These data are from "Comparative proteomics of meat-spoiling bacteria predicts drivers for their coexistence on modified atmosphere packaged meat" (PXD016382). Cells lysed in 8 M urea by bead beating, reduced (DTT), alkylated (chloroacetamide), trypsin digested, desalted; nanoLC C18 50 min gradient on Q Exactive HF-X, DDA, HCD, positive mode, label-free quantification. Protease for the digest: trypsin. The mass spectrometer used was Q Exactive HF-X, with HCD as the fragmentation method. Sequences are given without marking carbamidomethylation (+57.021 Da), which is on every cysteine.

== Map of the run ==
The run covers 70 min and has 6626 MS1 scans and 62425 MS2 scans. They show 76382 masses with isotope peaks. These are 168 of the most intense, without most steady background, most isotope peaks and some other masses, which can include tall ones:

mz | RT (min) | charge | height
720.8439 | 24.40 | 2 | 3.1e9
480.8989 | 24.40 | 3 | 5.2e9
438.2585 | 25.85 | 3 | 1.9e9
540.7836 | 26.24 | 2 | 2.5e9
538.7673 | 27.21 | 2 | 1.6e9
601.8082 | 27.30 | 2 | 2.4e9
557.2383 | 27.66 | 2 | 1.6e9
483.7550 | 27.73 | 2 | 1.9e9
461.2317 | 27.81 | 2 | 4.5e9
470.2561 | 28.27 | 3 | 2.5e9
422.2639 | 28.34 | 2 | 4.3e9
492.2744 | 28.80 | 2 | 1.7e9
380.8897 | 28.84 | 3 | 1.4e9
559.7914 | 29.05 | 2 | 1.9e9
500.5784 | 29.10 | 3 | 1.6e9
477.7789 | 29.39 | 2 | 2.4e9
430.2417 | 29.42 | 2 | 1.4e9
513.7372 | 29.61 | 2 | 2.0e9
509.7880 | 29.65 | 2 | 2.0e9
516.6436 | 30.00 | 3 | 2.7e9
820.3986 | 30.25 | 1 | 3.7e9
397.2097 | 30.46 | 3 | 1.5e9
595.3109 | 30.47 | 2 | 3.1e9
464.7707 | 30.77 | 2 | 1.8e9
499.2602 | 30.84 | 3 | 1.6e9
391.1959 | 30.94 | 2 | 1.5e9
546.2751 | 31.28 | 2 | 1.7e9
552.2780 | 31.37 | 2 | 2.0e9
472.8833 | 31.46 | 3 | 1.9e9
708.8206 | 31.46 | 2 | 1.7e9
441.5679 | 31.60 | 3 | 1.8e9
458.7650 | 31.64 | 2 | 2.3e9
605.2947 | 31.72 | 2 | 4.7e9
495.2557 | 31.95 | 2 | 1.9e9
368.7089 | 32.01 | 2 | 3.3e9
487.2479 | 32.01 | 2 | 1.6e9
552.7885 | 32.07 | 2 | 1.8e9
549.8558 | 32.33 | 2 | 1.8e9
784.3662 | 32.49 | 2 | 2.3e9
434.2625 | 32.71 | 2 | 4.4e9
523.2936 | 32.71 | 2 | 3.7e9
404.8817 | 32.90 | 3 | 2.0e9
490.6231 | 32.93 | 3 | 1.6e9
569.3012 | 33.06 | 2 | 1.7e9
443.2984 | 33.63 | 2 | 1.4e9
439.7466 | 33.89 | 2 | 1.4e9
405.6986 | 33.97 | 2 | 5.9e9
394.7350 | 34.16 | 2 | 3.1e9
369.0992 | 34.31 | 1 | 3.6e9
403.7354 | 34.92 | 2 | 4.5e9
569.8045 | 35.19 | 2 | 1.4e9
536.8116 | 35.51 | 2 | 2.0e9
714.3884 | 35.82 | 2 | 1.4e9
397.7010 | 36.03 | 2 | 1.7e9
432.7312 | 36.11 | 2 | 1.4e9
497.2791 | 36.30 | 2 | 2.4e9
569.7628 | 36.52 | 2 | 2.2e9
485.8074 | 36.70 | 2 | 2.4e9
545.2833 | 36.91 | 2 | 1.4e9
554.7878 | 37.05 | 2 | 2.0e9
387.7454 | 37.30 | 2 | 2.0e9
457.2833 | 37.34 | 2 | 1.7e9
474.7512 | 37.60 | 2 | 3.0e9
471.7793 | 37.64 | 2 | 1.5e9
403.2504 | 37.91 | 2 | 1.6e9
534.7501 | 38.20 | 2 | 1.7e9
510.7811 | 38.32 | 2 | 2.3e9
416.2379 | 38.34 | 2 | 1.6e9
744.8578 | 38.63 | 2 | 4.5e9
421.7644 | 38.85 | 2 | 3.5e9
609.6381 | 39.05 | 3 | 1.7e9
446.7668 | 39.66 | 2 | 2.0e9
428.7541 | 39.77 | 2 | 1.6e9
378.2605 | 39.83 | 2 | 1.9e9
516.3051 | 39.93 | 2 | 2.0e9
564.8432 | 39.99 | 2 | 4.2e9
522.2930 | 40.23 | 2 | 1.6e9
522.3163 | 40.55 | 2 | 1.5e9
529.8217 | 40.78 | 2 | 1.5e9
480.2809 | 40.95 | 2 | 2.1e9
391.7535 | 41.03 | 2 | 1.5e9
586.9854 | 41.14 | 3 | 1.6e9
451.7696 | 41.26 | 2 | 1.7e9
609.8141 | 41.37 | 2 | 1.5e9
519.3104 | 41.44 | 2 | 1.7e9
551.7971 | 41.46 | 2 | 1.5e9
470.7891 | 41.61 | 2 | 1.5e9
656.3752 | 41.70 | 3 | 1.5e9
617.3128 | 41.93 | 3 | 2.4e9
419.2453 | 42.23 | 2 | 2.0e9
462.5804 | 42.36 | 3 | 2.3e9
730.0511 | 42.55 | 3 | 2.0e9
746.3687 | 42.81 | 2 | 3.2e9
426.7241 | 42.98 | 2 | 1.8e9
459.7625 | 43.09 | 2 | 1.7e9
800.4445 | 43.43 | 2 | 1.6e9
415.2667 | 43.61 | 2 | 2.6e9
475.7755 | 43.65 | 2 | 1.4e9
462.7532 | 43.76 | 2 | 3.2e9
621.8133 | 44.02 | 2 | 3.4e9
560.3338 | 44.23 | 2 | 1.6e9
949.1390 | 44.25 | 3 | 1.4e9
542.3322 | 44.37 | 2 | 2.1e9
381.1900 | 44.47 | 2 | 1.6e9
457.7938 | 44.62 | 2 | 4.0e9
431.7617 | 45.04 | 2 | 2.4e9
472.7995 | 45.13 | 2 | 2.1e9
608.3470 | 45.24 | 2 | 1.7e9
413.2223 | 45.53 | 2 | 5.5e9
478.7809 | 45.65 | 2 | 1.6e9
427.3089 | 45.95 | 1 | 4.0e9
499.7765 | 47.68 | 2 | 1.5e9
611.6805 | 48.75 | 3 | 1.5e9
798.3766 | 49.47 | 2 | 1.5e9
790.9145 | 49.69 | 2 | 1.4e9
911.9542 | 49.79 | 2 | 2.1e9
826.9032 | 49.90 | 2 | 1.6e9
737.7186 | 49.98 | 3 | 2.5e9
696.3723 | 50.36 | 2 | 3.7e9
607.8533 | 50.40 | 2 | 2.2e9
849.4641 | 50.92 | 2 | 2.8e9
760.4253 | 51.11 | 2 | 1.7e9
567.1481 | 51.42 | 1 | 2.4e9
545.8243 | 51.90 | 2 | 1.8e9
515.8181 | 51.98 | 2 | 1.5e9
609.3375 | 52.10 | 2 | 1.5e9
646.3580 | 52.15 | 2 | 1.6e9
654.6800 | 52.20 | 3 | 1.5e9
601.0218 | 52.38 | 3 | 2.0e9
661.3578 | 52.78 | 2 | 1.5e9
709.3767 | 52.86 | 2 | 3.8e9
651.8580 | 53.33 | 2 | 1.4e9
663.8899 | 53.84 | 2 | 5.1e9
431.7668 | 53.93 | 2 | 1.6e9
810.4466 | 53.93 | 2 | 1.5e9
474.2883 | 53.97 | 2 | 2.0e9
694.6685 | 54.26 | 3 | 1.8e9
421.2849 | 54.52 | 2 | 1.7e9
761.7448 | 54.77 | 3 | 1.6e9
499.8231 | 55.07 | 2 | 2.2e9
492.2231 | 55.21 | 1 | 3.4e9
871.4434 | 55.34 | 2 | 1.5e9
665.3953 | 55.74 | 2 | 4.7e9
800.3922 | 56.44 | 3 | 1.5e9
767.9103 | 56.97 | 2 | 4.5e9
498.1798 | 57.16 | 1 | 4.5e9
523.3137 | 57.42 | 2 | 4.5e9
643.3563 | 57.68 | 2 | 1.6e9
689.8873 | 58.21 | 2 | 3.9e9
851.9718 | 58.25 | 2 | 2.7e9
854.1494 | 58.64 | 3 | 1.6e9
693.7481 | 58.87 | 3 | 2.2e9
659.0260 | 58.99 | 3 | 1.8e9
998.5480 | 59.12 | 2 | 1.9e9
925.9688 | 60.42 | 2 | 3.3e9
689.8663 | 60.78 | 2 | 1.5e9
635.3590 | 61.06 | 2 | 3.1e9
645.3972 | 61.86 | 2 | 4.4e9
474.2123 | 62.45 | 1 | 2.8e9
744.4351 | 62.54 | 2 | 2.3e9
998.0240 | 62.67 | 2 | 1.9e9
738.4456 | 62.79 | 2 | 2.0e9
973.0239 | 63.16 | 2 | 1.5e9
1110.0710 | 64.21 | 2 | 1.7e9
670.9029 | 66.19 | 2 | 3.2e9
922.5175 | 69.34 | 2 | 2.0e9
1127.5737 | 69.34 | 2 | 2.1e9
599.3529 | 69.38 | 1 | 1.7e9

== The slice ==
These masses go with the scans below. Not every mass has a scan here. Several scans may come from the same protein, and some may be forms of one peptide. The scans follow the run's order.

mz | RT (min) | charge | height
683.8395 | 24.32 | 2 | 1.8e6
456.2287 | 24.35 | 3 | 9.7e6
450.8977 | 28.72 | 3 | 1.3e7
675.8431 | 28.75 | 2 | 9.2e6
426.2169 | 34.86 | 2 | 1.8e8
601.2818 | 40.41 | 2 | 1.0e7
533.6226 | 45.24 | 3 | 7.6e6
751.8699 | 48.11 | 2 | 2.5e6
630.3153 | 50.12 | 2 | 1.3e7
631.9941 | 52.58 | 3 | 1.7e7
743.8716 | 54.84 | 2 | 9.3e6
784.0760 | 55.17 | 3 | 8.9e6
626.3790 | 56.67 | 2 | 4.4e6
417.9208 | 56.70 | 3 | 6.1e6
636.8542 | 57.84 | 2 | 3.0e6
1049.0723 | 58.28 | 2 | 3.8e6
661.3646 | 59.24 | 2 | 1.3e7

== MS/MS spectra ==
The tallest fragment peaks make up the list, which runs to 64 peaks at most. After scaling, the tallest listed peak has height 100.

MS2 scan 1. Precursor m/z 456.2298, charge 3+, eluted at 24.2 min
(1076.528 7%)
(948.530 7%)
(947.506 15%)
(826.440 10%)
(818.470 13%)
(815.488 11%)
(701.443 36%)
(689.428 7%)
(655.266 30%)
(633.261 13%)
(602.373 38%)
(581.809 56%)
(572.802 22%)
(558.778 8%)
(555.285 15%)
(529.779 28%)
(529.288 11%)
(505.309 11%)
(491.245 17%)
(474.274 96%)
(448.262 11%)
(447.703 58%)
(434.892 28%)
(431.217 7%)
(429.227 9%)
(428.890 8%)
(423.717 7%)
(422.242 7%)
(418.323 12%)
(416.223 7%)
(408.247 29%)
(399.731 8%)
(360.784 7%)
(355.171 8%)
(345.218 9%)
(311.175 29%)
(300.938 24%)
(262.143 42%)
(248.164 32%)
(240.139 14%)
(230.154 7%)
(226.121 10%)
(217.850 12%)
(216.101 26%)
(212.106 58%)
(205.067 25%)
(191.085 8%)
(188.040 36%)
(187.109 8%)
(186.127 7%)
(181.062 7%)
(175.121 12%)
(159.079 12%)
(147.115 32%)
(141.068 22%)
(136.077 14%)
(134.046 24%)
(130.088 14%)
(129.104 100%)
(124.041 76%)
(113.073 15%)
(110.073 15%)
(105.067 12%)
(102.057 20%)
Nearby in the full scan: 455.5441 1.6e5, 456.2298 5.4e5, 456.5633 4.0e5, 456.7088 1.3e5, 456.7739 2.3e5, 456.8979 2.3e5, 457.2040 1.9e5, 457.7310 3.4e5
Best hit: GM[Oxidation]SQEEALKETK
Conf.: 0.99
Protein: M15 family metallopeptidase (RAK27_00980, A0AAW9JXZ7)
Fragment matches: 102.057: immonium E, 129.104: y1-18, 130.088: y1-17, 141.068: b2-64, 147.115: y1, 205.067: b2, 230.154: y2-18, 248.164: y2, 345.218: y6^2, 434.892: p-64^3, 505.309: y4, 529.288: y9-18^2, 529.779: y9-17^2, 572.802: y10-18^2, 581.809: y10^2, 689.428: y6, 818.470: y7

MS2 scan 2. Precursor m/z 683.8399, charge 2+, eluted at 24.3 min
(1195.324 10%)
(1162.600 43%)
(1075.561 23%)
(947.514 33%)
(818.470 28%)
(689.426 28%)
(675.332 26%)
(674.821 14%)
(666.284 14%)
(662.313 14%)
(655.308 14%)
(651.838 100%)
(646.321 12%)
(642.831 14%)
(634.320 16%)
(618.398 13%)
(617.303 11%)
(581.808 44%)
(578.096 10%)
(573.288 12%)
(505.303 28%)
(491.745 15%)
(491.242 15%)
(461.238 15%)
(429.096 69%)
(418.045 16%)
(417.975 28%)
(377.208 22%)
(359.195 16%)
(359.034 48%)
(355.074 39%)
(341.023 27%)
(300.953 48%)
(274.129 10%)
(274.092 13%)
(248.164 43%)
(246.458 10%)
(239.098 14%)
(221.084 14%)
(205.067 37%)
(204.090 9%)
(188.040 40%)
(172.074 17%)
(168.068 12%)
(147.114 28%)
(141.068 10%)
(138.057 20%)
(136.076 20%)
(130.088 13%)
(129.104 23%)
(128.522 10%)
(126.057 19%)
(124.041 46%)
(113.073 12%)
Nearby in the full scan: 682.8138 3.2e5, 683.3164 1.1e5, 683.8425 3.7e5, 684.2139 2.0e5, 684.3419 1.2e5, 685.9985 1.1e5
Same neutral mass as scan 1, in a different charge state and at about the same time. The peaks in common include that scan's b2, y1, y2, y4, y6, y7 and y10^2.
Best hit: GM[Oxidation]SQEEALKETK
Conf.: 0.99
Protein: M15 family metallopeptidase (RAK27_00980, A0AAW9JXZ7)
Fragment matches: 129.104: y1-18, 130.088: y1-17, 141.068: b2-64, 147.114: y1, 205.067: b2, 248.164: y2, 274.092: b3-18, 359.195: y3-18, 377.208: y3, 505.303: y4, 573.288: y10-17^2, 581.808: y10^2, 646.321: y11-18^2, 651.838: p-64^2, 689.426: y6, 818.470: y7, 947.514: y8, 1162.600: y10

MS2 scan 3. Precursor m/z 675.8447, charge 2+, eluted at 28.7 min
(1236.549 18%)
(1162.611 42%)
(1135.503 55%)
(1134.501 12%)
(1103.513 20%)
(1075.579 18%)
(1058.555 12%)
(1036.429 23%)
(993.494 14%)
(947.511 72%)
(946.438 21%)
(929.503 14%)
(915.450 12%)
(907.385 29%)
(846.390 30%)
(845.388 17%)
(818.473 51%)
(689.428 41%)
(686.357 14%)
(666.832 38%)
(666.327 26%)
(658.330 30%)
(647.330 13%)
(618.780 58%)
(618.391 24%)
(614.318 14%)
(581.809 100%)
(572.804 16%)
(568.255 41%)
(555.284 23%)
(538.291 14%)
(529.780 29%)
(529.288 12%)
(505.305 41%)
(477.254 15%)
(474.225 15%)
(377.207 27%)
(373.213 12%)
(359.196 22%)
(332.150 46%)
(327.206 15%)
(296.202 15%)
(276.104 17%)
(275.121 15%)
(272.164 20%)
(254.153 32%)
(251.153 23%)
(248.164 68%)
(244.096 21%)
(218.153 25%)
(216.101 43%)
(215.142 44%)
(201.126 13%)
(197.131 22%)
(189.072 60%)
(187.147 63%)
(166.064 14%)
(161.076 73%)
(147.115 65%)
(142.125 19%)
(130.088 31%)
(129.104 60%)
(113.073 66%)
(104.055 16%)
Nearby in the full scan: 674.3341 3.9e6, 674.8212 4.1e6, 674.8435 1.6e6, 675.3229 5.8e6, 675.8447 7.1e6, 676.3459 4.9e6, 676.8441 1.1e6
Relative to scan 2, this peptide measures about 15.99 Da lighter. The peaks in common include that scan's y2, y3, y4, y6, y7, y8, y10 and y10^2. Shifted by that mass: that scan's b2 to 189.072.
Best hit: GMSQEEALKETK
Conf.: 0.99
Protein: M15 family metallopeptidase (RAK27_00980, A0AAW9JXZ7)
Fragment matches: 104.055: immonium M, 129.104: y1-18, 130.088: y1-17, 147.115: y1, 161.076: a2, 189.072: b2, 216.101: internal SQ, 248.164: y2, 276.104: b3, 359.196: y3-18, 377.207: y3, 505.305: y4, 529.288: y9-18^2, 529.780: y9-17^2, 538.291: y9^2, 572.804: y10-18^2, 581.809: y10^2, 618.391: y5, 647.330: y11^2, 666.832: p-18^2, 689.428: y6, 818.473: y7, 929.503: y8-18, 947.511: y8, 1058.555: y9-17, 1075.579: y9, 1103.513: b10, 1162.611: y10
Further peaks fit a co-eluting peptide: ITGMTCAHCVAK (2+, m/z 674.82): 215.142: b2, 218.153: y2, 272.164: b3, 477.254: y4, 614.318: y5, 845.388: y7, 946.438: y8, 1134.501: y10

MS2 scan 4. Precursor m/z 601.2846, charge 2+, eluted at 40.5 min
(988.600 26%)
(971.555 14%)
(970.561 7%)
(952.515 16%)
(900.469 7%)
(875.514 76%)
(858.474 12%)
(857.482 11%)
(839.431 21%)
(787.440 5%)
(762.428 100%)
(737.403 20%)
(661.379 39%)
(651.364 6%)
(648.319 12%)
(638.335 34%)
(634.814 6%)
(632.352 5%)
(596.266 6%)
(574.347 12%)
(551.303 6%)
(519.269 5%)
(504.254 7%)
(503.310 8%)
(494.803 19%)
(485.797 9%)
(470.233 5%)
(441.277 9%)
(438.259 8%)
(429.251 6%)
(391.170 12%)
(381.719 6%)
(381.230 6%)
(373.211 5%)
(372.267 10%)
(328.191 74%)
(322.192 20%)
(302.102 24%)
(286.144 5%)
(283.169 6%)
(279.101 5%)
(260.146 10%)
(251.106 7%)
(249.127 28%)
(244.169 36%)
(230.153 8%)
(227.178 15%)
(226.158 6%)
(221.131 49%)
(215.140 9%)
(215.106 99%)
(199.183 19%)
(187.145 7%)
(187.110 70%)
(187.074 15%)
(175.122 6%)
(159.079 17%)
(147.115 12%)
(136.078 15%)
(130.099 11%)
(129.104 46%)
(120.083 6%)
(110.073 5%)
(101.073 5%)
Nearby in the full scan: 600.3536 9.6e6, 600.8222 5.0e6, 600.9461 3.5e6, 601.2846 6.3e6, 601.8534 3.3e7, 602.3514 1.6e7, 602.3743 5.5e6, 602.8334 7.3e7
Best hit: DADYVSTQFR
Conf.: 0.90
Protein: 6-phospho-beta-glucosidase (RAK27_10785, A0AAW9JV47)
Fragment matches: 101.073: immonium Q, 120.083: immonium F, 136.078: immonium Y, 159.079: a2, 175.122: y1, 187.074: b2, 302.102: b3, 322.192: y2, 551.303: y4, 638.335: y5, 737.403: y6, 900.469: y7
Further peaks fit a co-eluting peptide: DVILTSAMKPK (2+, m/z 601.85): 147.115: y1, 215.106: b2, 244.169: y2, 328.191: b3, 372.267: y3, 441.277: b4, 503.310: y4, 574.347: y5, 661.379: y6, 762.428: y7, 875.514: y8, 988.600: y9

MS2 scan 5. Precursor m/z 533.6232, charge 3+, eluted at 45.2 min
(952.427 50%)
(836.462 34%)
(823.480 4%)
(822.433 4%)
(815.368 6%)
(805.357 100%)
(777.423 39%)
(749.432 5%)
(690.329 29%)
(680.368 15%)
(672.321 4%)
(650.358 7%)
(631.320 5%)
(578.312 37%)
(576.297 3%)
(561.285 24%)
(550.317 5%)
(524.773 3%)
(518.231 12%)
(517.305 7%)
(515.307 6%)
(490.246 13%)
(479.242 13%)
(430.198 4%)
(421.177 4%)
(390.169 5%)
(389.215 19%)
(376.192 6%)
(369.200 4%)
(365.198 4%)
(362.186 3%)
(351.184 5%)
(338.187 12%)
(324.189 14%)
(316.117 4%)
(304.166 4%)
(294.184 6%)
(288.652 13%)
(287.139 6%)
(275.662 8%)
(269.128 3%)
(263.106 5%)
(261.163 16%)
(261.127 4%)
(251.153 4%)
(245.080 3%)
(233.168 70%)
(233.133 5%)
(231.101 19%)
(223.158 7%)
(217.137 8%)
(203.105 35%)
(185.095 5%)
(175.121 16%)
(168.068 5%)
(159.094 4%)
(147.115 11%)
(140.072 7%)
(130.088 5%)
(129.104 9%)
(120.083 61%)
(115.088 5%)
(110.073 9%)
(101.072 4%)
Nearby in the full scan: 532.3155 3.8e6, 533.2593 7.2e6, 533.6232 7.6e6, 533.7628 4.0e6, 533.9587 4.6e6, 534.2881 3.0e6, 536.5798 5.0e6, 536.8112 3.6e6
Best hit: NIHNVPFPYEQIK
Conf.: 0.99
Protein: 6-phospho-beta-glucosidase (RAK27_10785, A0AAW9JV47)
Fragment matches: 101.072: immonium Q, 110.073: immonium H, 120.083: immonium F, 129.104: y1-18, 130.088: y1-17, 147.115: y1, 338.187: b6^2, 351.184: internal HNV, 365.198: b3, 389.215: y6^2, 390.169: internal PYE, 421.177: internal YEQ, 479.242: b4, 517.305: y4, 518.231: internal PYEQ, 550.317: a5, 561.285: b5-17, 578.312: b5, 631.320: internal PYEQI, 680.368: y5, 777.423: y6, 822.433: b7
Further peaks fit a co-eluting peptide: IFDEAWER (2+, m/z 533.26): 175.121: y1, 261.163: b2, 304.166: y2, 376.192: b3, 490.246: y3, 690.329: y5, 805.357: y6, 952.427: y7

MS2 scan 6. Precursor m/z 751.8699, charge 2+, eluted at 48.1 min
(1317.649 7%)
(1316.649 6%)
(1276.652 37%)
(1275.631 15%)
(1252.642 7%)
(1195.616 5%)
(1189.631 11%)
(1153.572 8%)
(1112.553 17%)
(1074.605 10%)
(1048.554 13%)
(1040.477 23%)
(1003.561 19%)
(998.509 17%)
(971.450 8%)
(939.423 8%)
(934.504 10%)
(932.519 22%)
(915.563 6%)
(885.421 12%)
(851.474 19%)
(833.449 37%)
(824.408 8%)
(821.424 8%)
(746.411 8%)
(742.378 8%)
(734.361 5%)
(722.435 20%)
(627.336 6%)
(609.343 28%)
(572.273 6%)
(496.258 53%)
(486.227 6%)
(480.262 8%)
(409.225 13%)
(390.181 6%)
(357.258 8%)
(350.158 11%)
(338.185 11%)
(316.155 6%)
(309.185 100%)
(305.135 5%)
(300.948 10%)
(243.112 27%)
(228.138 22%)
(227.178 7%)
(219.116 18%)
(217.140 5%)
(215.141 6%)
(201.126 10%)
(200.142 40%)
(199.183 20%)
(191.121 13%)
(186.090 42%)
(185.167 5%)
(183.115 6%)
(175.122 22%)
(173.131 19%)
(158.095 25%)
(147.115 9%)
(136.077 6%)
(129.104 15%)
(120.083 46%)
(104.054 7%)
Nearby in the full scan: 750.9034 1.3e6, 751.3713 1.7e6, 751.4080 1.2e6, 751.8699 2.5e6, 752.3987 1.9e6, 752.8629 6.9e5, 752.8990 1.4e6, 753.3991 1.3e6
Best hit: NAGFNM[Oxidation]ELISAYR selected as M+1
Conf.: 0.99
Protein: M15 family metallopeptidase (RAK27_00980, A0AAW9JXZ7)
Fragment matches: 104.054: immonium M, 120.083: immonium F, 136.077: immonium Y, 158.095: a2, 175.122: y1, 186.090: b2, 243.112: b3, 338.185: y2, 390.181: b4, 409.225: y3, 496.258: y4, 609.343: y5, 722.435: y6, 851.474: y7, 998.509: y8, 1048.554: y9-64, 1112.553: y9, 1252.642: y11-64, 1316.649: y11, 1317.649: y11 13C

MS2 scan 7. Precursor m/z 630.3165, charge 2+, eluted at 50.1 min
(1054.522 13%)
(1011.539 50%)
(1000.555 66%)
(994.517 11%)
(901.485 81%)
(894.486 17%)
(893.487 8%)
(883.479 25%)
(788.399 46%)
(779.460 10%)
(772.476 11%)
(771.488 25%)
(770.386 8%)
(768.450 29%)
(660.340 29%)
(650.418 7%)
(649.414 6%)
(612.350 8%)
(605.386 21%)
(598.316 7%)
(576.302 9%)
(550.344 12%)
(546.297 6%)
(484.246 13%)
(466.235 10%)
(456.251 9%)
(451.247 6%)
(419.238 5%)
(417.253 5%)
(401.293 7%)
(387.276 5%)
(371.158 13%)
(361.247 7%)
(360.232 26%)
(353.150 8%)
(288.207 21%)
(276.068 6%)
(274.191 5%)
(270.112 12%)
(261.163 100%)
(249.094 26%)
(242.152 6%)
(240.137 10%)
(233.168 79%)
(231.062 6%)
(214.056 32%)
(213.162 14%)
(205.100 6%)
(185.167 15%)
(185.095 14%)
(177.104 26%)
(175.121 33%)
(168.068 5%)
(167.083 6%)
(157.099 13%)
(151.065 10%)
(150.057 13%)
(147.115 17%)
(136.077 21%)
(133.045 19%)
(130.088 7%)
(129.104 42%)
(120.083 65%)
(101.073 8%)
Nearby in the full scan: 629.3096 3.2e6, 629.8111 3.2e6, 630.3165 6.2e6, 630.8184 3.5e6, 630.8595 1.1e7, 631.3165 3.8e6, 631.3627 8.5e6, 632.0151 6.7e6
Best hit: TM[Oxidation]QDYGFILR
Conf.: 0.99
Protein: M15 family metallopeptidase (RAK27_00980, A0AAW9JXZ7)
Fragment matches: 101.073: immonium Q, 120.083: immonium F, 136.077: immonium Y, 175.121: y1, 185.095: b2-64, 249.094: b2, 288.207: y2, 401.293: y3, 598.316: p-64^2, 605.386: y5, 768.450: y6, 883.479: y7, 994.517: y8-17, 1011.539: y8
Further peaks fit a co-eluting peptide: FLVLQNEEIR (2+, m/z 630.86): 261.163: b2, 360.232: b3, 417.253: y3, 546.297: y4, 660.340: y5, 788.399: y6, 901.485: y7, 1000.555: y8

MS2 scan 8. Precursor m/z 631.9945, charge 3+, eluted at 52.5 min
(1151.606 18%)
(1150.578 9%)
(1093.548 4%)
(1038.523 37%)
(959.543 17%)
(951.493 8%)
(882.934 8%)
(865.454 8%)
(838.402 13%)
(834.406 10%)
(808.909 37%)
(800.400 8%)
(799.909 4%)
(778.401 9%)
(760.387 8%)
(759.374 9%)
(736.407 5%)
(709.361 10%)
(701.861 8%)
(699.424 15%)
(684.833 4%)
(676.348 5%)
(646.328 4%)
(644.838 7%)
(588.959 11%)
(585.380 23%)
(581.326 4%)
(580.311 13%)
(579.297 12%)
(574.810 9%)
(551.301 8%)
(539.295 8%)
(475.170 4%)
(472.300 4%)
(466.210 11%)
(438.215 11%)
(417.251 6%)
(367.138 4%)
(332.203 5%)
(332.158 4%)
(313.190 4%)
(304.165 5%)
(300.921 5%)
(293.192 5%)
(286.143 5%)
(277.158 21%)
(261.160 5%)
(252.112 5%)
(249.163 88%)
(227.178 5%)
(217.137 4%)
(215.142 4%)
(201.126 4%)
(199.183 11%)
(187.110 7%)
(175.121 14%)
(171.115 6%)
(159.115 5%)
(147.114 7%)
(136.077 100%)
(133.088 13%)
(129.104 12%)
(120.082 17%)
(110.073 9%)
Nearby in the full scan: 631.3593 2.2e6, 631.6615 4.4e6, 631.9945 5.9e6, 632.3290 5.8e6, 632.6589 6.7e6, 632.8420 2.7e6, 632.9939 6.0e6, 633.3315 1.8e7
Best hit: YIVDNHLSLEEYIER selected as M+1
Conf.: 0.99
Protein: M15 family metallopeptidase (RAK27_00980, A0AAW9JXZ7)
Fragment matches: 110.073: immonium H, 136.077: immonium Y, 175.121: y1, 201.126: internal LS, 249.163: a2, 252.112: internal NH, 277.158: b2, 304.165: y2, 367.138: internal DNH, 417.251: y3, 466.210: internal VDNH, 580.311: y4, 644.838: y10^2, 701.861: y11^2, 709.361: y5, 759.374: y12^2, 799.909: y13-18^2, 800.400: y13-17^2, 808.909: y13^2, 838.402: y6, 865.454: y14^2, 951.493: y7, 1038.523: y8, 1151.606: y9

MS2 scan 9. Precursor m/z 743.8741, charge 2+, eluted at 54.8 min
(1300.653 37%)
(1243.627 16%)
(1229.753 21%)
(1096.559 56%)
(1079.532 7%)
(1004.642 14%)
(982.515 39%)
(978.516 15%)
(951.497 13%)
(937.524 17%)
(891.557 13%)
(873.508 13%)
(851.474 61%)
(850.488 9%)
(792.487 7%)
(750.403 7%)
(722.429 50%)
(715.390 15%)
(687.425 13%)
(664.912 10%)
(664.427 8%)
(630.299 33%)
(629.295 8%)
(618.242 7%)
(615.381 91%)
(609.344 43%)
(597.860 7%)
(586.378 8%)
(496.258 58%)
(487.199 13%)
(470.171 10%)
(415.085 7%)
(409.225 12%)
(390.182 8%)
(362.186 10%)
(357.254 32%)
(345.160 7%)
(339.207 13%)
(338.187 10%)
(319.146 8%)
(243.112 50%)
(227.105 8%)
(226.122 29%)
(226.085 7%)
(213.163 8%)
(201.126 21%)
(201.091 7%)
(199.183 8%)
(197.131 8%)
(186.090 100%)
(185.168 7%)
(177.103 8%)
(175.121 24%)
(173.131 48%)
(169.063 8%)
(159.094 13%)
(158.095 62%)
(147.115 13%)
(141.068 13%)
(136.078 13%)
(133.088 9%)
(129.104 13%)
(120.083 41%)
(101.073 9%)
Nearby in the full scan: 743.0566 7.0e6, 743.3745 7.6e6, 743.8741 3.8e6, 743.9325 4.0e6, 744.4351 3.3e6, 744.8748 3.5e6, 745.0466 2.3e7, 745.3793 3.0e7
Best hit: NAGFNMELISAYR selected as M+1
Conf.: 0.99
Protein: M15 family metallopeptidase (RAK27_00980, A0AAW9JXZ7)
Fragment matches: 120.083: immonium F, 136.078: immonium Y, 158.095: a2, 169.063: b2-17, 173.131: internal IS-28, 175.121: y1, 186.090: b2, 201.126: internal IS, 226.085: b3-17, 243.112: b3, 319.146: internal GFN, 338.187: y2, 362.186: a4, 390.182: b4, 409.225: y3, 487.199: b5-17, 496.258: y4, 609.344: y5, 618.242: b6-17, 722.429: y6, 851.474: y7, 982.515: y8, 1079.532: y9-17, 1096.559: y9, 1243.627: y10, 1300.653: y11

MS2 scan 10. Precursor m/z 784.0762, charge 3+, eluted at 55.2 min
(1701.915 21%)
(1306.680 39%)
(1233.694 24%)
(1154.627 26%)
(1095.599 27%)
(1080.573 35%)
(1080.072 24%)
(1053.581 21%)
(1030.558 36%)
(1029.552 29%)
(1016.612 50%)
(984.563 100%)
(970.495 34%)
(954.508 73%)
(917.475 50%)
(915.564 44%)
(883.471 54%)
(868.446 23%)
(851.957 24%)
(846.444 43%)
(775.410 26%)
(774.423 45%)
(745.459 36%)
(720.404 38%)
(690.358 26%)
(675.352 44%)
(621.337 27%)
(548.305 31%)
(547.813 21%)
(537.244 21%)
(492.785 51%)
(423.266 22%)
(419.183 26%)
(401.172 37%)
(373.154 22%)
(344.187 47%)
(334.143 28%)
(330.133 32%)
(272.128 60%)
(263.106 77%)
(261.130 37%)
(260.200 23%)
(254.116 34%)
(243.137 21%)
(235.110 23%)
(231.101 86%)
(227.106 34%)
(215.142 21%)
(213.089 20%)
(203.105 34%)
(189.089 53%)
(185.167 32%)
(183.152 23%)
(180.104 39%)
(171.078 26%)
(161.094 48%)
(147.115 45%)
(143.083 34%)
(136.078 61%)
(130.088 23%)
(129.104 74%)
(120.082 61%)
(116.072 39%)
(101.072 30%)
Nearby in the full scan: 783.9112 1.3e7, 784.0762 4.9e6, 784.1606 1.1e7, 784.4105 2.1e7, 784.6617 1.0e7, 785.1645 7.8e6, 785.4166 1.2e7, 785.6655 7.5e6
Best hit: IKDIEENQPETVAYVTELMK
Conf.: 0.90
Protein: 6-phospho-beta-glucosidase (RAK27_10785, A0AAW9JV47)
Fragment matches: 101.072: immonium Q, 129.104: y1-18, 130.088: y1-17, 136.078: immonium Y, 147.115: y1, 261.130: y2-17, 621.337: y5, 720.404: y6, 883.471: y7, 954.508: y8, 970.495: b8, 1053.581: y9, 1154.627: y10
Further peaks fit a co-eluting peptide: STTELVDDLTGNGKPLYTDQPIVHDYLK (4+, m/z 783.91): 189.089: b2, 260.200: y2, 419.183: b4, 423.266: y3, 675.352: y5, 774.423: y6, 984.563: y8, 1701.915: y14

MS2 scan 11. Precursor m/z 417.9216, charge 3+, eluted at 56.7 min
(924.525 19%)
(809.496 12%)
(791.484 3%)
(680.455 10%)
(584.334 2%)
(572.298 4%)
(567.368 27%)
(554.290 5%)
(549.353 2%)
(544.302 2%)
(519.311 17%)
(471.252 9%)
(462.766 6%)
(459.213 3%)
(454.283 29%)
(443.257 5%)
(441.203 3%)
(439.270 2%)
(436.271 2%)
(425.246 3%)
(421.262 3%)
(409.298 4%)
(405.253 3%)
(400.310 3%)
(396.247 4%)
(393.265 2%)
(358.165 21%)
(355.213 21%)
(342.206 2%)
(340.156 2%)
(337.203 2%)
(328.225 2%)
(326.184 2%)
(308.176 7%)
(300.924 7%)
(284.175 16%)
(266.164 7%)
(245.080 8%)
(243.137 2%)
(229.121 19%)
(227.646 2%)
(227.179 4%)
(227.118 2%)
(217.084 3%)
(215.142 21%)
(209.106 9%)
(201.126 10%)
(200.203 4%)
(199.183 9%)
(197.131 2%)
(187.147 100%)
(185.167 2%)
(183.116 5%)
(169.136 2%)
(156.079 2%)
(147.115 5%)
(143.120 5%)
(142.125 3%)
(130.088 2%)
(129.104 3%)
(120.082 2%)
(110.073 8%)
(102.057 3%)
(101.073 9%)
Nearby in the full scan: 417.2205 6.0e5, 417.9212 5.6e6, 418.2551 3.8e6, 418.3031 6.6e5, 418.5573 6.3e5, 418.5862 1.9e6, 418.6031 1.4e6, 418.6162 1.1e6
Best hit: TLLDELLVAHK
Conf.: 0.99
Protein: 6-phospho-beta-glucosidase (RAK27_10785, A0AAW9JV47)
Fragment matches: 102.057: immonium E, 110.073: immonium H, 129.104: y1-18, 130.088: y1-17, 147.115: y1, 187.147: a2, 197.131: b2-18, 199.183: internal LL-28, 201.126: internal LD-28, 209.106: internal AH, 215.142: b2, 217.084: internal DE-28, 227.179: internal LL, 227.646: y4^2, 229.121: internal LD, 243.137: internal EL, 245.080: internal DE, 266.164: y2-18, 284.175: y2, 308.176: internal VAH, 328.225: b3, 337.203: y3-18, 340.156: internal LDE-18, 342.206: internal LLD, 355.213: y3, 358.165: internal LDE, 396.247: y7-18^2, 405.253: y7^2, 421.262: internal LVAH, 425.246: b4-18, 436.271: y4-18, 443.257: b4, 454.283: y4, 462.766: y8^2, 471.252: internal LLDE, 519.311: y9^2, 544.302: a5, 554.290: b5-18, 567.368: y5, 572.298: b5, 680.455: y6, 791.484: y7-18, 809.496: y7, 924.525: y8

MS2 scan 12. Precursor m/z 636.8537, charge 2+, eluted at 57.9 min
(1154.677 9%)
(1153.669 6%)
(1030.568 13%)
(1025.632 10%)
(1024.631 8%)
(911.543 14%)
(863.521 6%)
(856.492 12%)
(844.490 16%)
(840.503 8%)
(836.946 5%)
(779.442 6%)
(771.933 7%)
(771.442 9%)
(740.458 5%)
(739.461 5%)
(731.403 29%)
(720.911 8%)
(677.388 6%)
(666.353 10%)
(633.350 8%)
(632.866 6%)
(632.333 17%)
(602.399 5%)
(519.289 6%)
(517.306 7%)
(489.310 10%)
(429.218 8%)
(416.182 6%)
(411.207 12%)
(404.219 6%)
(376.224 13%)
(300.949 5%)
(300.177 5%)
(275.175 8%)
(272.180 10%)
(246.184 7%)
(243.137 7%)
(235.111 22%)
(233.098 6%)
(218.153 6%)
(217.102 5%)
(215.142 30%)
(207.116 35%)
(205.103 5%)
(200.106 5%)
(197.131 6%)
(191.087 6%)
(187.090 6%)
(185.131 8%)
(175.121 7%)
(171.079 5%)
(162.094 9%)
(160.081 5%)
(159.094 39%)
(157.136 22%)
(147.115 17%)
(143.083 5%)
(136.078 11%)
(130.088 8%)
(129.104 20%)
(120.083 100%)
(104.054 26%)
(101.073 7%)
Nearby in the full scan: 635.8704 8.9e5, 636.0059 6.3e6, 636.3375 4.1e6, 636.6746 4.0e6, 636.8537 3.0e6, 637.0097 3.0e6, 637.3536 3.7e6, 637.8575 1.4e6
Best hit: EIWLVDIEAGK
Conf.: 0.99
Protein: 6-phospho-beta-glucosidase (RAK27_10785, A0AAW9JV47)
Fragment matches: 129.104: y1-18, 130.088: y1-17, 147.115: y1, 159.094: immonium W, 215.142: a2, 243.137: b2, 275.175: y3, 404.219: y4, 411.207: b3-18, 429.218: b3, 517.306: y5, 632.333: y6, 731.403: y7, 844.490: y8, 1030.568: y9
Further peaks fit a co-eluting peptide: FSMTSAQEIATHILGTAK (3+, m/z 636.01): 218.153: y2, 235.111: b2, 376.224: y4, 489.310: y5, 602.399: y6, 739.461: y7, 840.503: y8, 911.543: y9, 1024.631: y10, 1153.669: y11

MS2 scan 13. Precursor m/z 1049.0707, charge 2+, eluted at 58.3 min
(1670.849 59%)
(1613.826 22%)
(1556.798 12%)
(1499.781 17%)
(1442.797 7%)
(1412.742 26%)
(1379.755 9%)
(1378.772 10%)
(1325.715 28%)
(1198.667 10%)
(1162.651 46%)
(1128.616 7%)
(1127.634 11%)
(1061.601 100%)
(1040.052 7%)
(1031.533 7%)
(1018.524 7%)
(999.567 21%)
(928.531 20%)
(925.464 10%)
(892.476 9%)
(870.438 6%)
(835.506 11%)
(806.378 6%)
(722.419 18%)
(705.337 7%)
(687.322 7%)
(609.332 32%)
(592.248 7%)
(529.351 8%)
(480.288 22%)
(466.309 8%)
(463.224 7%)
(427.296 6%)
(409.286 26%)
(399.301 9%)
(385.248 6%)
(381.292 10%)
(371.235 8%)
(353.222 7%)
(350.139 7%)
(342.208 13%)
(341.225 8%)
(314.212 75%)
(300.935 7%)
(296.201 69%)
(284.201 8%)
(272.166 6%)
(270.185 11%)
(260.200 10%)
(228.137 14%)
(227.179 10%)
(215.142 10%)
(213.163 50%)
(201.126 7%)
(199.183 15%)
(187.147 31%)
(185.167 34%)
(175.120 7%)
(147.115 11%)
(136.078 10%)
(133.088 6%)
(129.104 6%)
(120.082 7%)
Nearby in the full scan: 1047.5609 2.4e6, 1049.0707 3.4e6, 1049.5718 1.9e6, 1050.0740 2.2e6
Best hit: IVTIGGGSSYTPELIEGYIK
Conf.: 0.99
Protein: 6-phospho-beta-glucosidase (RAK27_10785, A0AAW9JV47)
Fragment matches: 129.104: y1-18, 136.078: immonium Y, 147.115: y1, 185.167: a2, 187.147: internal TI-28, 199.183: internal LI-28, 201.126: internal VT, 213.163: b2, 215.142: internal TI, 227.179: internal LI, 228.137: internal IGG, 260.200: y2, 272.166: internal TIG, 296.201: b3-18, 314.212: b3, 350.139: internal EGY, 371.235: internal VTIG, 399.301: a4, 409.286: b4-18, 427.296: b4, 463.224: internal IEGY, 466.309: b5-18, 480.288: y4, 609.332: y5, 722.419: y6, 835.506: y7, 892.476: y17^2, 1018.524: b11-18, 1061.601: y9, 1162.651: y10, 1325.715: y11, 1412.742: y12, 1499.781: y13, 1556.798: y14, 1613.826: y15, 1670.849: y16

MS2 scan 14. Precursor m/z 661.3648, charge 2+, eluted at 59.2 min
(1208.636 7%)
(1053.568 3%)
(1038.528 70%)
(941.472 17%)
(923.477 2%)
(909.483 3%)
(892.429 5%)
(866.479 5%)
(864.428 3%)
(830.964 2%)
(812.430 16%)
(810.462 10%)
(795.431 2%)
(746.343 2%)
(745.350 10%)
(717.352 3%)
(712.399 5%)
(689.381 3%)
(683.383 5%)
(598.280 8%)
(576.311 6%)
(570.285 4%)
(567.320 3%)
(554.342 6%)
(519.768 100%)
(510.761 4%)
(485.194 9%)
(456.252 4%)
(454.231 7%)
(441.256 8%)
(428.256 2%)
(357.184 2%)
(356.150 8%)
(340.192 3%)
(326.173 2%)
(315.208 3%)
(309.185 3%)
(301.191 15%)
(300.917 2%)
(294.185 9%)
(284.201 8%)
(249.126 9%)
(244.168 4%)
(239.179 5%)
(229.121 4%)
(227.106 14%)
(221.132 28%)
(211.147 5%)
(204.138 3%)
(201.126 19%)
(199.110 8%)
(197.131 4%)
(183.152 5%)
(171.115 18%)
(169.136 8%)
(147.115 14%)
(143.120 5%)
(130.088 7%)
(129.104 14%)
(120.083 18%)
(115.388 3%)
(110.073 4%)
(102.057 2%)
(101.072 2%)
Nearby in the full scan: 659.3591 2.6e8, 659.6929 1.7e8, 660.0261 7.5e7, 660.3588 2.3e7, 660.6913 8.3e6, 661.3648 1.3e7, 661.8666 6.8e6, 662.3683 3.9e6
Best hit: LGLPEEELFFK
Conf.: 0.99
Protein: 6-phospho-beta-glucosidase (RAK27_10785, A0AAW9JV47)
Fragment matches: 102.057: immonium E, 120.083: immonium F, 129.104: y1-18, 130.088: y1-17, 143.120: a2, 147.115: y1, 171.115: b2, 183.152: internal LP-28, 199.110: internal PE-28, 211.147: internal LP, 227.106: internal PE, 284.201: b3, 294.185: y2, 340.192: internal LPE, 356.150: internal PEE, 441.256: y3, 485.194: internal PEEE, 510.761: y8-18^2, 519.768: y8^2, 554.342: y4, 576.311: y9^2, 598.280: internal PEEEL, 683.383: y5, 745.350: internal PEEELF, 812.430: y6, 941.472: y7, 1038.528: y8, 1208.636: y10

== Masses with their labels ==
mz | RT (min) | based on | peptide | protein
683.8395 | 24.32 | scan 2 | GM[Oxidation]SQEEALKETK | M15 family metallopeptidase (A0AAW9JXZ7)
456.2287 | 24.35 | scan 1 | GM[Oxidation]SQEEALKETK | M15 family metallopeptidase (A0AAW9JXZ7)
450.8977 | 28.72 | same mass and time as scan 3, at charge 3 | GMSQEEALKETK | M15 family metallopeptidase (A0AAW9JXZ7)
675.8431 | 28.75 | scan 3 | GMSQEEALKETK | M15 family metallopeptidase (A0AAW9JXZ7)
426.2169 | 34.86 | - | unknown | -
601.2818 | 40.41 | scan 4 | DADYVSTQFR | 6-phospho-beta-glucosidase (A0AAW9JV47)
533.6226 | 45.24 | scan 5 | NIHNVPFPYEQIK | 6-phospho-beta-glucosidase (A0AAW9JV47)
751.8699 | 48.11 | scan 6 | NAGFNM[Oxidation]ELISAYR selected as M+1 | M15 family metallopeptidase (A0AAW9JXZ7)
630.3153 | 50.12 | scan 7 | TM[Oxidation]QDYGFILR | M15 family metallopeptidase (A0AAW9JXZ7)
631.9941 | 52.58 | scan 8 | YIVDNHLSLEEYIER selected as M+1 | M15 family metallopeptidase (A0AAW9JXZ7)
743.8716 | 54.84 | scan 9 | NAGFNMELISAYR selected as M+1 | M15 family metallopeptidase (A0AAW9JXZ7)
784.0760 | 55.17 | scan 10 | IKDIEENQPETVAYVTELMK | 6-phospho-beta-glucosidase (A0AAW9JV47)
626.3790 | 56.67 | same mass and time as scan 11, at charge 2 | TLLDELLVAHK | 6-phospho-beta-glucosidase (A0AAW9JV47)
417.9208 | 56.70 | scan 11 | TLLDELLVAHK | 6-phospho-beta-glucosidase (A0AAW9JV47)
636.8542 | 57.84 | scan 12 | EIWLVDIEAGK | 6-phospho-beta-glucosidase (A0AAW9JV47)
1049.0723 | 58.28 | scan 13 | IVTIGGGSSYTPELIEGYIK | 6-phospho-beta-glucosidase (A0AAW9JV47)
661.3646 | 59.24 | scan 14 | LGLPEEELFFK | 6-phospho-beta-glucosidase (A0AAW9JV47)

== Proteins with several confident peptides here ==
- Scans 1, 2, 3, 6, 7, 8 and 9: 4 peptides of M15 family metallopeptidase (RAK27_00980, A0AAW9JXZ7). These scans cover residues 110-122, 142-153, 200-209 and 237-251 of its 257 residues.
- Scans 4, 5, 10, 11, 12, 13 and 14: 7 peptides of 6-phospho-beta-glucosidase (RAK27_10785, A0AAW9JV47). These scans cover residues 8-27, 36-46, 81-90, 187-197, 238-250, 423-433 and 443-462 of its 464 residues.